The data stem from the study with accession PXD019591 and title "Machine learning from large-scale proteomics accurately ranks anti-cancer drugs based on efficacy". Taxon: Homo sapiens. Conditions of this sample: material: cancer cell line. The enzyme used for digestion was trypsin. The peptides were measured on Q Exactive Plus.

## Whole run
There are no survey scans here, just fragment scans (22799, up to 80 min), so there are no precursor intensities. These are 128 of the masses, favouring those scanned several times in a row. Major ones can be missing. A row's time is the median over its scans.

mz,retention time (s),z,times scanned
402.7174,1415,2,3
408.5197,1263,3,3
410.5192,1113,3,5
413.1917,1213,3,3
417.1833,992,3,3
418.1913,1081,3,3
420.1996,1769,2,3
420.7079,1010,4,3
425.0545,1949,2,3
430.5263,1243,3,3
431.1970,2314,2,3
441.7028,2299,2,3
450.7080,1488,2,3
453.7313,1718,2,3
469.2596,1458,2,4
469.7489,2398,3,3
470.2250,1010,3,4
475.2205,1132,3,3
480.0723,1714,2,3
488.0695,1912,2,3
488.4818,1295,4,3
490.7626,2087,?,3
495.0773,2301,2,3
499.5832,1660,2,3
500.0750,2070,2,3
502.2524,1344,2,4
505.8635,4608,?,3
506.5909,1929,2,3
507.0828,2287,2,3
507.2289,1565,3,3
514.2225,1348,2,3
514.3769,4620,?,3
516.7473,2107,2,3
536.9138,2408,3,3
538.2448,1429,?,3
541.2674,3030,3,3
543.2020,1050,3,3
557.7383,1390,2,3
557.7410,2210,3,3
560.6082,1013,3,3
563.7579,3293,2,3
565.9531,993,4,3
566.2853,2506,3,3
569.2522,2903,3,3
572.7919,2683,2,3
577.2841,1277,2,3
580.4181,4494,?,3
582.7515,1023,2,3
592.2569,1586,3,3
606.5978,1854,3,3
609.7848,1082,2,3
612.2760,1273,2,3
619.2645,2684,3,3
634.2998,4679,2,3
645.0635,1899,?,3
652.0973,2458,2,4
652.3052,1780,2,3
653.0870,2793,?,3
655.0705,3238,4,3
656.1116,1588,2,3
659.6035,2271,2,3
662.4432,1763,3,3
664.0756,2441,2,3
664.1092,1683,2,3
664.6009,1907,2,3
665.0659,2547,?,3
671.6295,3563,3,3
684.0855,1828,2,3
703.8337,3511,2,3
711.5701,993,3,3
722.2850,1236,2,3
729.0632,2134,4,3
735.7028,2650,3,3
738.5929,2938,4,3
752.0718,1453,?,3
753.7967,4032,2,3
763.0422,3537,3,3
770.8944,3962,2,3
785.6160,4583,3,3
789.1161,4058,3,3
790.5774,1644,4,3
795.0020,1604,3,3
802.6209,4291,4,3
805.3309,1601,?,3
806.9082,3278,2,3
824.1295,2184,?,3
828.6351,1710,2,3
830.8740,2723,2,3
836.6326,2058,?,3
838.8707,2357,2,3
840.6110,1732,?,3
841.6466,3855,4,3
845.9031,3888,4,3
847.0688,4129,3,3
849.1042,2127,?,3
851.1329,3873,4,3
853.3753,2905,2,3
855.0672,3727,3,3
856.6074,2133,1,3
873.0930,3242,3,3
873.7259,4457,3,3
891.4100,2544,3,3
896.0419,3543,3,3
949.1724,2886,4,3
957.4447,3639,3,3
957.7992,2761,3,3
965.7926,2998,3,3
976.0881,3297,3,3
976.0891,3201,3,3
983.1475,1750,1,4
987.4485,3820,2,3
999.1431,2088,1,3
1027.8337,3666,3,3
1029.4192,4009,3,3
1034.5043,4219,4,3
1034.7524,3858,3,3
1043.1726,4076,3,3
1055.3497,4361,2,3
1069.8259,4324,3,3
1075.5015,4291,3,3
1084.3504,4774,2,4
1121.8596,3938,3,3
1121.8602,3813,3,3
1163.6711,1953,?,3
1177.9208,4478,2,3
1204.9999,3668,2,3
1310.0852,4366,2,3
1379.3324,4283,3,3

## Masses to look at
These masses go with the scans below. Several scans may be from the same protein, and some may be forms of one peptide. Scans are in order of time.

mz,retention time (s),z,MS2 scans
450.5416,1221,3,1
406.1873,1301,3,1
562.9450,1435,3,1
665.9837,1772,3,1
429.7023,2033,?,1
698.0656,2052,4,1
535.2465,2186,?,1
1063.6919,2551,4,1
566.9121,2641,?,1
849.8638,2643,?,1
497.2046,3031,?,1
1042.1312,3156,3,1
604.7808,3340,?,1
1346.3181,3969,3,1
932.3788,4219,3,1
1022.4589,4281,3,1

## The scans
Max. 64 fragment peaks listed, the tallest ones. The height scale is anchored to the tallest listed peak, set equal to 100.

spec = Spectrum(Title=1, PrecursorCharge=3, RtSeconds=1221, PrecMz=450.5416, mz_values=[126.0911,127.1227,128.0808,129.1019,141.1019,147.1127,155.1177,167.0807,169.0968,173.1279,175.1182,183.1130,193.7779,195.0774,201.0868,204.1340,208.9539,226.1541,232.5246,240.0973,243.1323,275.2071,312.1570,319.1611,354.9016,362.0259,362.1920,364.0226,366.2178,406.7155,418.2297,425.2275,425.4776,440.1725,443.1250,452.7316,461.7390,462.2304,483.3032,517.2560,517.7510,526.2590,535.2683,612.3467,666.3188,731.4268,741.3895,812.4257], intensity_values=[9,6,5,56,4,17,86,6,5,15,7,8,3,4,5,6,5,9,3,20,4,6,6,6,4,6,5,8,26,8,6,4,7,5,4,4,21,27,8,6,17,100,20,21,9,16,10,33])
Proposed peptide: S(ph)IEQAEEAHKK 99%
Source protein: Transcription factor HIVEP2 (HIVEP2, P31629)
What each peak is: 526.2590 y9-18^2+, 129.1019 y1-18, 812.4257 y7, 462.2304 y8-17^2+, 461.7390 y8-18^2+, 612.3467 y5, 535.2683 y9^2+, 147.1127 y1, 741.3895 y6, 183.1130 b2-98, 406.7155 y7^2+, 483.3032 y4, 312.1570 b3-98, 275.2071 y2, 201.0868 internal AE, 362.1920 y6-18^2+, 243.1323 internal IE

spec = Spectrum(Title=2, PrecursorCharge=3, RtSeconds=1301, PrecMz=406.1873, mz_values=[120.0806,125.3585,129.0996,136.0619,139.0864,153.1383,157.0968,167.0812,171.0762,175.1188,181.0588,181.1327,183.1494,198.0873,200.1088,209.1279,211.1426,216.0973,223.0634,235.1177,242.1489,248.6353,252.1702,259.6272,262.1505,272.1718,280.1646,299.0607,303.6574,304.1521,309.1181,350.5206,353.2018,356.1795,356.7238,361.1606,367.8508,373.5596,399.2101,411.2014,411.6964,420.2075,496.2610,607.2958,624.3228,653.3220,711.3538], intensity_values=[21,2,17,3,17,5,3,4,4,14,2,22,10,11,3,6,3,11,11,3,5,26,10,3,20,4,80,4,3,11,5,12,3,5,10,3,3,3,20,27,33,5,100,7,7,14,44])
Proposed peptide: S(ph)PLQSQPHSR 99%
Source protein: Ena/VASP-like protein (EVL, Q9UI08)
What each peak is: 496.2610 y4, 280.1646 b3-98, 711.3538 y6, 411.6964 y7-17^2+, 411.2014 y7-18^2+, 248.6353 y4^2+, 262.1505 y2, 399.2101 y3, 175.1188 y1, 350.5206 y9^3+, 216.0973 internal QS, 304.1521 y5-17^2+, 198.0873 internal QS-18, 183.1494 internal PL-28, 624.3228 y5, 607.2958 y5-17, 356.1795 y6^2+, 242.1489 internal LQ, 420.2075 y7^2+, 167.0812 b2-98, 211.1426 internal PL, 303.6574 y5-18^2+, 200.1088 y3^2+, 235.1177 internal PH

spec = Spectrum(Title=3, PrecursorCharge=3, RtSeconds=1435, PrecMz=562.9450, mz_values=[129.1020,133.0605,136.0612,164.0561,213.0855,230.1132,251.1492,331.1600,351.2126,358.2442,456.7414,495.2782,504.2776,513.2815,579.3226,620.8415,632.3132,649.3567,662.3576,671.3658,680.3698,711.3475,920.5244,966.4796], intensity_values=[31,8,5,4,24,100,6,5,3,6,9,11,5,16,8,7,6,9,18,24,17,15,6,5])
Proposed peptide: KTKPPRPDS(ph)PATTPN 95%
Source protein: ETS-related transcription factor Elf-1 (ELF1, P32519)
What each peak is: 230.1132 y2, 213.0855 y2-17, 680.3698 b13-98^2+, 495.2782 b9-98^2+, 579.3226 b11-98^2+, 133.0605 y1, 358.2442 b3, 920.5244 b8, 331.1600 y3, 351.2126 internal PPR

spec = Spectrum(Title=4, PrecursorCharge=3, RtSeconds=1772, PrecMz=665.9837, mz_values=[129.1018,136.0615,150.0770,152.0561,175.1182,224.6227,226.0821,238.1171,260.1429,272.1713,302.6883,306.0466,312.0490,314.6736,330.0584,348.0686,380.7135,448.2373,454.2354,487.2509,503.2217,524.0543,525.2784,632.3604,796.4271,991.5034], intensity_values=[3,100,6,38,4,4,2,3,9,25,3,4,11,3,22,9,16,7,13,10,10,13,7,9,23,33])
Proposed peptide: RGPHALQSSGPPSTPSS(ph)PR 70%; or RGPHALQSSGPPSTPS(ph)SPR 10%; or RGPHALQSSGPPST(ph)PSSPR 5%
Source protein: Transcription factor HIVEP2 (HIVEP2, P31629)
What each peak is (first sequence): 991.5034 b10, 272.1713 y2, 380.7135 b7^2+, 454.2354 y9-98^2+, 503.2217 y9^2+, 487.2509 b10-18^2+, 260.1429 b5^2+, 632.3604 b6, 525.2784 y5-98, 448.2373 b4, 224.6227 b4^2+, 175.1182 y1

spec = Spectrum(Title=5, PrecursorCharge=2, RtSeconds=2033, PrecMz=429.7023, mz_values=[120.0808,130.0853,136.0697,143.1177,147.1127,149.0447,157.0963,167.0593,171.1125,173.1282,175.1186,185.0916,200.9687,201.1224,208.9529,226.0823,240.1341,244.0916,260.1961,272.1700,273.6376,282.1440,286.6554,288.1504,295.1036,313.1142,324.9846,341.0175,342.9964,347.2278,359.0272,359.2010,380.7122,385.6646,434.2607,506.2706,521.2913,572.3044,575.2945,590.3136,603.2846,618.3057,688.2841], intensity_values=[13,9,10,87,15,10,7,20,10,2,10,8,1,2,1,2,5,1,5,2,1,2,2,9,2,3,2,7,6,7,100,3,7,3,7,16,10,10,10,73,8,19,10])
Proposed peptide: GIS(ph)SSSLK 98%
Source protein: Transcription factor HIVEP2 (HIVEP2, P31629)
What each peak is: 143.1177 a2, 590.3136 y6-98, 147.1127 y1, 171.1125 b2, 688.2841 y6, 521.2913 y5, 130.0853 y1-17, 380.7122 precursor-98^2+, 347.2278 y3, 434.2607 y4, 240.1341 b3-98, 260.1961 y2, 201.1224 internal SL, 173.1282 internal SL-28

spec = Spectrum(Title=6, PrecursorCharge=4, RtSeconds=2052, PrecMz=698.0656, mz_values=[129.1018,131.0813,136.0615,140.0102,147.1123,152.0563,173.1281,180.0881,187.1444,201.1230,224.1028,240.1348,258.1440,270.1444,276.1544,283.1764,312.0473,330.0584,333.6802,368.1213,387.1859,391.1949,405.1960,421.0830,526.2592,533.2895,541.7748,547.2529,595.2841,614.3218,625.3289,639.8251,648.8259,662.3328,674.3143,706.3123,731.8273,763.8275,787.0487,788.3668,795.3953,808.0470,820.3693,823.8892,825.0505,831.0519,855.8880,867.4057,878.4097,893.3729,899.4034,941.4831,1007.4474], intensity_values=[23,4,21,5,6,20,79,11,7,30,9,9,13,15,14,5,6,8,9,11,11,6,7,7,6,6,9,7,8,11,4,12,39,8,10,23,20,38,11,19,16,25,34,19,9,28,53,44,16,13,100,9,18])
Proposed peptide: unassigned

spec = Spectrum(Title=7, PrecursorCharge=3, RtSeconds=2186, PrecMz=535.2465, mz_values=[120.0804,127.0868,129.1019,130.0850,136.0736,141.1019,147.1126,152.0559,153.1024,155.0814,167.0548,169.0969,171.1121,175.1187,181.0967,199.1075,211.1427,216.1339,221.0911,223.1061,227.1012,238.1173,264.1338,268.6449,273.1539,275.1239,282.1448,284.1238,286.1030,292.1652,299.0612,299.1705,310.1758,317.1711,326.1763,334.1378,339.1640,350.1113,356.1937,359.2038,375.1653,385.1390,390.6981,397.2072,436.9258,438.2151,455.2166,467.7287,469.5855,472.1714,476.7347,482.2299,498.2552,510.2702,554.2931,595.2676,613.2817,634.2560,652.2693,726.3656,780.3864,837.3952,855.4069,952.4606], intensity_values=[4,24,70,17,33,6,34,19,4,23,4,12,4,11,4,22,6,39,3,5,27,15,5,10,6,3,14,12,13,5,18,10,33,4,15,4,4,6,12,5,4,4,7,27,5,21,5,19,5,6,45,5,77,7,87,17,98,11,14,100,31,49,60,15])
Proposed peptide: SKT(ph)PTGPELDTSYK 95%
Source protein: Nesprin-1 (SYNE1, Q8NF91)
What each peak is: 726.3656 y6, 613.2817 y5, 554.2931 b6-98, 498.2552 y4, 129.1019 y1-18, 855.4069 y7, 837.3952 y7-18, 476.7347 y8^2+, 216.1339 b2, 147.1126 y1, 310.1758 y2, 136.0736 imm. Y, 780.3864 b8-98, 397.2072 y3, 227.1012 internal PE, 127.0868 internal GP-28, 155.0814 internal GP, 199.1075 y3^2+, 467.7287 y8-18^2+, 130.0850 y1-17, 595.2676 y5-18, 952.4606 y8, 326.1763 b7-98^2+, 652.2693 b6, 284.1238 internal GPE, 634.2560 b6-18, 299.1705 b3-98, 390.6981 b8-98^2+, 292.1652 y2-18, 455.2166 internal PELD, 375.1653 b7^2+

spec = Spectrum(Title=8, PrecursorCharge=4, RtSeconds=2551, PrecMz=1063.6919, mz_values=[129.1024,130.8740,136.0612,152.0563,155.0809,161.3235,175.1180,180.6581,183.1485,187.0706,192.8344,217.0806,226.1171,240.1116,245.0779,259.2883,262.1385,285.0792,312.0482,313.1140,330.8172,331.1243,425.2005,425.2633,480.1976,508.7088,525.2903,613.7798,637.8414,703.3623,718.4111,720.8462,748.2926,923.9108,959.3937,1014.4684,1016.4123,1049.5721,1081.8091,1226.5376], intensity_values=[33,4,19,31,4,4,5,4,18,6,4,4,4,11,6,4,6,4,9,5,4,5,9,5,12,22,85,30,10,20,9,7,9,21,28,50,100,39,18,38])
Proposed peptide: QEKPVNGEDKGDSGVDTQNS(ph)EGNADEEDPLGPNC(cam)YYDK as its M+1 isotope 20%; or QEKPVNGEDKGDS(ph)GVDTQNSEGNADEEDPLGPNC(cam)YYDK as its M+1 isotope 20%; or QEKPVNGEDKGDSGVDT(ph)QNSEGNADEEDPLGPNC(cam)YYDK as its M+1 isotope 10%
Source protein: Protein LSM14 homolog A (LSM14A, Q8ND56), if the peptide is right
What each peak is (first sequence): 1016.4123 y8, 1226.5376 y10, 129.1024 y1-18, 613.7798 y10^2+, 959.3937 y7, 508.7088 y8^2+, 480.1976 y7^2+, 425.2005 y3, 748.2926 y5, 262.1385 y2

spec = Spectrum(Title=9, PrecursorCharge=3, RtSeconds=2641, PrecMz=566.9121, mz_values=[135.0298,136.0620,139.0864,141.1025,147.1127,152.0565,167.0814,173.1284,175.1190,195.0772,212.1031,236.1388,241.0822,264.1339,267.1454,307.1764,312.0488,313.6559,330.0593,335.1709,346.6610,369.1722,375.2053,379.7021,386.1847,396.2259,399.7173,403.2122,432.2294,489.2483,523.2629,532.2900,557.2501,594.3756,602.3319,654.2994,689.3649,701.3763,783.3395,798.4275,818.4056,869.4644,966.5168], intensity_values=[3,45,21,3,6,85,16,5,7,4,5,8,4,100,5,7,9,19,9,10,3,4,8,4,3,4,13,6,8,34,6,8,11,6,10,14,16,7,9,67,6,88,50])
Proposed peptide: GGYHGS(ph)LEESLGGPMK 90%
Source protein: Transcription factor HIVEP2 (HIVEP2, P31629)
What each peak is: 489.2483 y5, 689.3649 y7, 654.2994 b7-98, 602.3319 y6, 783.3395 b8-98, 375.2053 y3, 432.2294 y4, 818.4056 y8, 147.1127 y1

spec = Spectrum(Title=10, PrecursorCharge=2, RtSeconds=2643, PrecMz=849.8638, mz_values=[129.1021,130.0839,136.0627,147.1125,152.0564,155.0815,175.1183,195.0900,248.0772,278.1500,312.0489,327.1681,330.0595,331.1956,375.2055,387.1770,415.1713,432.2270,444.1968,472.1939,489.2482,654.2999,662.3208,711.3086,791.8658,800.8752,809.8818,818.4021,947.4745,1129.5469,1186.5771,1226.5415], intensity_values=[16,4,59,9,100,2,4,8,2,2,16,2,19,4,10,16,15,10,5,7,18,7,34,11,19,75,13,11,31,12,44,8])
Same neutral mass as scan 9, at another charge and at about the same time. Shared peaks include scan 9's y1, y3, y4, y5 and y8.
Proposed peptide: GGYHGS(ph)LEESLGGPMK 95%
Source protein: Transcription factor HIVEP2 (HIVEP2, P31629)
What each peak is: 800.8752 precursor-98^2+, 1186.5771 y12-98, 662.3208 y13-98^2+, 489.2482 y5, 387.1770 a4, 129.1021 y1-18, 415.1713 b4, 1129.5469 y11-98, 711.3086 y13^2+, 818.4021 y8, 375.2055 y3, 432.2270 y4, 147.1125 y1, 1226.5415 b13-98, 472.1939 b5, 654.2999 b7-98, 444.1968 a5, 130.0839 y1-17, 278.1500 y2, 155.0815 internal GP

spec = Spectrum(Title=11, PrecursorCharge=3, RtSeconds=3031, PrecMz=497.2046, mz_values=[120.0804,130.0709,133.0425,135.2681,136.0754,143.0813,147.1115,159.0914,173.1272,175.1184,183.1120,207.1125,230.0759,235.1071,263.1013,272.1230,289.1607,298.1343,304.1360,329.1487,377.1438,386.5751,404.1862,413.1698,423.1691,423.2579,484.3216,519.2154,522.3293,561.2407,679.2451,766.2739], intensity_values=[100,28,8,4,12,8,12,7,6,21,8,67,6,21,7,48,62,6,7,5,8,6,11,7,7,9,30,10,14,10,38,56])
Proposed peptide: SFFDNISC(cam)DDNR 99%
Source protein: Protein LSM14 homolog A (LSM14A, Q8ND56)
What each peak is: 120.0804 imm. F, 207.1125 a2, 289.1607 y2, 766.2739 y6, 679.2451 y5, 235.1071 b2, 175.1184 y1, 404.1862 y3, 519.2154 y4, 377.1438 internal FDN, 133.0425 imm. C(cam), 263.1013 internal FD, 230.0759 internal DN

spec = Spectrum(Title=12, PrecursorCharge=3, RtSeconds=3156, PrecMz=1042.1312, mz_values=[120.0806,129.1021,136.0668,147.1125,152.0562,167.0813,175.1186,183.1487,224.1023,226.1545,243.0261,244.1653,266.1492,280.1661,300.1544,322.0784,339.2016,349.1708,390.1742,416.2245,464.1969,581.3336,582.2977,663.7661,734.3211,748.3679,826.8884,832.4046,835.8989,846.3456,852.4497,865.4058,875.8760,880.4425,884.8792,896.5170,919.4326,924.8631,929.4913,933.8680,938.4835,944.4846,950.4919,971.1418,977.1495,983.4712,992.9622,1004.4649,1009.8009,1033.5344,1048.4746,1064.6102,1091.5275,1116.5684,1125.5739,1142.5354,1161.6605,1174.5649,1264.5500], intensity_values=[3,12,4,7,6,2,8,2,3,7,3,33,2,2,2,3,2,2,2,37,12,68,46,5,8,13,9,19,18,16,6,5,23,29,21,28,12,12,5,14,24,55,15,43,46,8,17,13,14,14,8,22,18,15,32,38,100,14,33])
Proposed peptide: FDPC(cam)RPQLQPGS(ph)PSLVSEESPSAIDSDK as its M+1 isotope 60%; or FDPC(cam)RPQLQPGSPS(ph)LVSEESPSAIDSDK as its M+1 isotope 20%
Source protein: Transcription factor HIVEP2 (HIVEP2, P31629)
What each peak is (first sequence): 1142.5354 b9, 1264.5500 y12, 832.4046 y8, 919.4326 y9, 129.1021 y1-18, 464.1969 y4, 1048.4746 y10, 147.1125 y1, 865.4058 y17-98^2+, 120.0806 imm. F, 349.1708 y3

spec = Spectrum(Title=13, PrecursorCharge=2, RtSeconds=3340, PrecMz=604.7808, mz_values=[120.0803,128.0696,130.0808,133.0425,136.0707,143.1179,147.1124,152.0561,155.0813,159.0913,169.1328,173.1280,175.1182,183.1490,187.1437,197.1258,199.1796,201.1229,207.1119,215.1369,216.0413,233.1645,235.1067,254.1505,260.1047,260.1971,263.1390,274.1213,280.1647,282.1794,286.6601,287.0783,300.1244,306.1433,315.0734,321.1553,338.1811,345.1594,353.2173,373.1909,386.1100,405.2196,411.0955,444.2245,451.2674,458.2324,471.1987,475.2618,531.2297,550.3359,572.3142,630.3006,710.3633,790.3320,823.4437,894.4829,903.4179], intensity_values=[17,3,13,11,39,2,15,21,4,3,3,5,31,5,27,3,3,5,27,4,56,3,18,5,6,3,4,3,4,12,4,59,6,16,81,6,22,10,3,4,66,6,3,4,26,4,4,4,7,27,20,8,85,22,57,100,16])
Proposed peptide: AY(ph)ALC(cam)VLYR 99%
Source protein: Phosphatidylinositol 3,4,5-trisphosphate 5-phosphatase 1 (INPP5D, Q92835)
What each peak is: 894.4829 y7, 710.3633 y5, 315.0734 b2, 386.1100 b3, 287.0783 a2, 823.4437 y6, 216.0413 imm. Y(ph), 175.1182 y1, 550.3359 y4, 451.2674 y3, 338.1811 y2, 133.0425 imm. C(cam), 345.1594 internal ALC(cam), 260.1047 internal C(cam)V, 321.1553 y2-17, 373.1909 internal LC(cam)V, 444.2245 internal ALC(cam)V, 274.1213 internal LC(cam)

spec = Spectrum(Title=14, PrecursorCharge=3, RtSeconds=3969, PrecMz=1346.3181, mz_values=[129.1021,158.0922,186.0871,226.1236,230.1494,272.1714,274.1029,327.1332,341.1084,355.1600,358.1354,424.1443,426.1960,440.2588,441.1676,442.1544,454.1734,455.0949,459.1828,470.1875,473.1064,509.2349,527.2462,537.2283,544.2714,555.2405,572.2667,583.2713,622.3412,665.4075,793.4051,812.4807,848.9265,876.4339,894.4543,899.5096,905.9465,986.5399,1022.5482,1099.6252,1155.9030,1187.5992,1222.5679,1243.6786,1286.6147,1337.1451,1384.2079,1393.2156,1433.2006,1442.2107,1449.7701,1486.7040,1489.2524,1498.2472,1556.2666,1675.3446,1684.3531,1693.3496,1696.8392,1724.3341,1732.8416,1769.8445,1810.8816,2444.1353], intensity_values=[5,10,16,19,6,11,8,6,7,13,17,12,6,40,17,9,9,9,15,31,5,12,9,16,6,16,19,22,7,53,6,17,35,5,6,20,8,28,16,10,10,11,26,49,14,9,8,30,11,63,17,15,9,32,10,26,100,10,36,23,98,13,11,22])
Proposed peptide: NAGDTLPQEDLPLTKPEMFENPLY(ph)GSLSSFPKPAPR 98%
Source protein: Phosphatidylinositol 3,4,5-trisphosphate 5-phosphatase 1 (INPP5D, Q92835)
What each peak is: 1442.2107 y25^2+, 665.4075 y6, 1243.6786 y12, 440.2588 y4, 1696.8392 y15, 848.9265 y15^2+, 470.1875 internal PQED, 986.5399 y9, 1222.5679 y21^2+, 1724.3341 y30-18^2+, 583.2713 internal PQEDL, 2444.1353 y21, 899.5096 y8, 572.2667 b6, 358.1354 b4, 812.4807 y7, 441.1676 b5-18, 555.2405 b6-17, 186.0871 b2, 1486.7040 y13, 459.1828 b5, 1286.6147 y22^2+, 355.1600 internal PQE, 272.1714 y2, 1433.2006 y25-18^2+, 1810.8816 y16, 158.0922 a2, 1099.6252 y10, 1556.2666 y27^2+, 1337.1451 y23^2+, 442.1544 b5-17, 454.1734 internal PLY(ph), 905.9465 y16^2+, 274.1029 internal GDT, 341.1084 b4-17, 622.3412 y12^2+, 544.2714 a6, 230.1494 internal TK

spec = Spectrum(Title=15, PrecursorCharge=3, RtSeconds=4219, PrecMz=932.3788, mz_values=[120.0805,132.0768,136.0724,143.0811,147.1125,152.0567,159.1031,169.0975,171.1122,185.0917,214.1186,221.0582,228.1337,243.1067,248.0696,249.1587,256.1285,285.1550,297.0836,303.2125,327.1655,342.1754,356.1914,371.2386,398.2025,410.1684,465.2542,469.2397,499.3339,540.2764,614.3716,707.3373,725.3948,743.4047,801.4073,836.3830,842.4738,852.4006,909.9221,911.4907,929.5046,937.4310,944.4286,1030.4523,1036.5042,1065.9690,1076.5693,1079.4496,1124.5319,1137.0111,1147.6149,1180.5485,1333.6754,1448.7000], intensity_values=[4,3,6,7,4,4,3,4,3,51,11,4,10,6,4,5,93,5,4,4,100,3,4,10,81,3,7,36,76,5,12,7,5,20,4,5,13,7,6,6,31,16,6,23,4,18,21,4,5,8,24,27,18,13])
Proposed peptide: (ac)-AAAAAAAGDS(ph)DS(ph)WDADAFSVEDPVRK 99%
Source protein: Eukaryotic translation initiation factor 3 subunit J (EIF3J, O75822)
What each peak is: 327.1655 b4, 256.1285 b3, 398.2025 b5, 499.3339 y4, 185.0917 b2, 469.2397 b6, 929.5046 y8, 1147.6149 y10, 1076.5693 y9, 743.4047 y6, 1333.6754 y12, 1448.7000 y13, 842.4738 y7, 214.1186 internal AAA, 228.1337 a3, 143.0811 internal AA, 465.2542 y8^2+, 852.4006 y15-98^2+, 911.4907 y8-18, 909.9221 y16-98^2+, 540.2764 b7, 285.1550 internal AAAA, 725.3948 y6-18, 303.2125 y2, 1079.4496 y19-98^2+, 147.1125 y1, 120.0805 imm. F

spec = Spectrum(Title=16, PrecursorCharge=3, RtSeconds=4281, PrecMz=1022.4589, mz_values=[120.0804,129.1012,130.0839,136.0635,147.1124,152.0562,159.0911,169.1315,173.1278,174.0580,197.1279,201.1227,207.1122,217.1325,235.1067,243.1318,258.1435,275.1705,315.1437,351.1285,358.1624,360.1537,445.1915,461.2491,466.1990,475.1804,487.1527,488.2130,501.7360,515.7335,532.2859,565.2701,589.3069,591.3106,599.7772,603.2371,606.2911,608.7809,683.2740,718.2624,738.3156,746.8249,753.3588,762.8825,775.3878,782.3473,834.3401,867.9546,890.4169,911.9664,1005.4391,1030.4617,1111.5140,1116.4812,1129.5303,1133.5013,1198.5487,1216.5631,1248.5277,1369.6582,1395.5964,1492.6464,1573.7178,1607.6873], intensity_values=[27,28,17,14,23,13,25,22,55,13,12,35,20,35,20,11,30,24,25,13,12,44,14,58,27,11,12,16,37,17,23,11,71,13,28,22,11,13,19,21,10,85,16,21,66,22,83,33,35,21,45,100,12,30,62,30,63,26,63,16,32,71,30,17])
Proposed peptide: SFIKDY(ph)PVVSIEDPFDQDDWGAWQK 99%
Source protein: Alpha-enolase (ENO1, P06733)
What each peak is: 1030.4617 b8, 746.8249 y12^2+, 834.3401 b6, 1492.6464 y12, 589.3069 y5, 775.3878 y6, 1198.5487 b10-18, 1248.5277 y10, 1129.5303 b9, 461.2491 y3, 173.1278 internal SI-28, 1005.4391 y8, 360.1537 internal DPF, 201.1227 internal SI, 890.4169 y7, 1395.5964 y11, 258.1435 y2-17, 1116.4812 y9-17, 1133.5013 y9, 1573.7178 b13, 599.7772 b10-18^2+, 129.1012 y1-18, 120.0804 imm. F, 466.1990 b7^2+, 1216.5631 b10, 159.0911 imm. W, 315.1437 internal WQ, 275.1705 y2, 147.1124 y1, 532.2859 y4, 169.1315 internal PV-28, 603.2371 internal PFDQD, 718.2624 internal PFDQDD, 207.1122 a2, 235.1067 b2, 1607.6873 y13, 130.0839 y1-17, 515.7335 b8^2+, 488.2130 internal PFDQ, 445.1915 internal SIED, 591.3106 b5, 608.7809 b10^2+, 197.1279 internal PV, 1111.5140 b9-18, 358.1624 internal IED, 243.1318 internal IE, 565.2701 b9^2+, 475.1804 internal DPFD, 738.3156 y12-17^2+

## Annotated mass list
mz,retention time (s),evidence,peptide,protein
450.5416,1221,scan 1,S(ph)IEQAEEAHKK,HIVEP2
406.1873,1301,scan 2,S(ph)PLQSQPHSR,EVL
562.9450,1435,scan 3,KTKPPRPDS(ph)PATTPN,ELF1
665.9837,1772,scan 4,RGPHALQSSGPPSTPSS(ph)PR (site uncertain),HIVEP2
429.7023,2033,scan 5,GIS(ph)SSSLK,HIVEP2
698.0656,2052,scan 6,not assigned,-
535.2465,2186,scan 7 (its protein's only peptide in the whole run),SKT(ph)PTGPELDTSYK,SYNE1 (rests on one peptide)
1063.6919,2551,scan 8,QEKPVNGEDKGDSGVDTQNS(ph)EGNADEEDPLGPNC(cam)YYDK as its M+1 isotope (only a guess),"LSM14A, if the peptide is right"
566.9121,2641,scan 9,GGYHGS(ph)LEESLGGPMK,HIVEP2
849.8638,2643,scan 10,GGYHGS(ph)LEESLGGPMK,HIVEP2
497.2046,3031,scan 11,SFFDNISC(cam)DDNR,LSM14A
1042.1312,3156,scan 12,FDPC(cam)RPQLQPGS(ph)PSLVSEESPSAIDSDK as its M+1 isotope (site uncertain),HIVEP2
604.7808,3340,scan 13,AY(ph)ALC(cam)VLYR,INPP5D
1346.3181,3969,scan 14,NAGDTLPQEDLPLTKPEMFENPLY(ph)GSLSSFPKPAPR,INPP5D
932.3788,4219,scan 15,(ac)-AAAAAAAGDS(ph)DS(ph)WDADAFSVEDPVRK,EIF3J
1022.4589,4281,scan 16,SFIKDY(ph)PVVSIEDPFDQDDWGAWQK,ENO1

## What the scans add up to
- Scans 1, 4, 5, 9, 10 and 12: 5 peptides of Transcription factor HIVEP2 (HIVEP2, P31629). These scans cover residues 169-179, 309-324, 617-624, 758-785 and 2285-2303 of its 2446 residues.
- Scans 13 and 14: 2 peptides of Phosphatidylinositol 3,4,5-trisphosphate 5-phosphatase 1 (INPP5D, Q92835). These scans cover residues 39-47 and 999-1034 of its 1189 residues.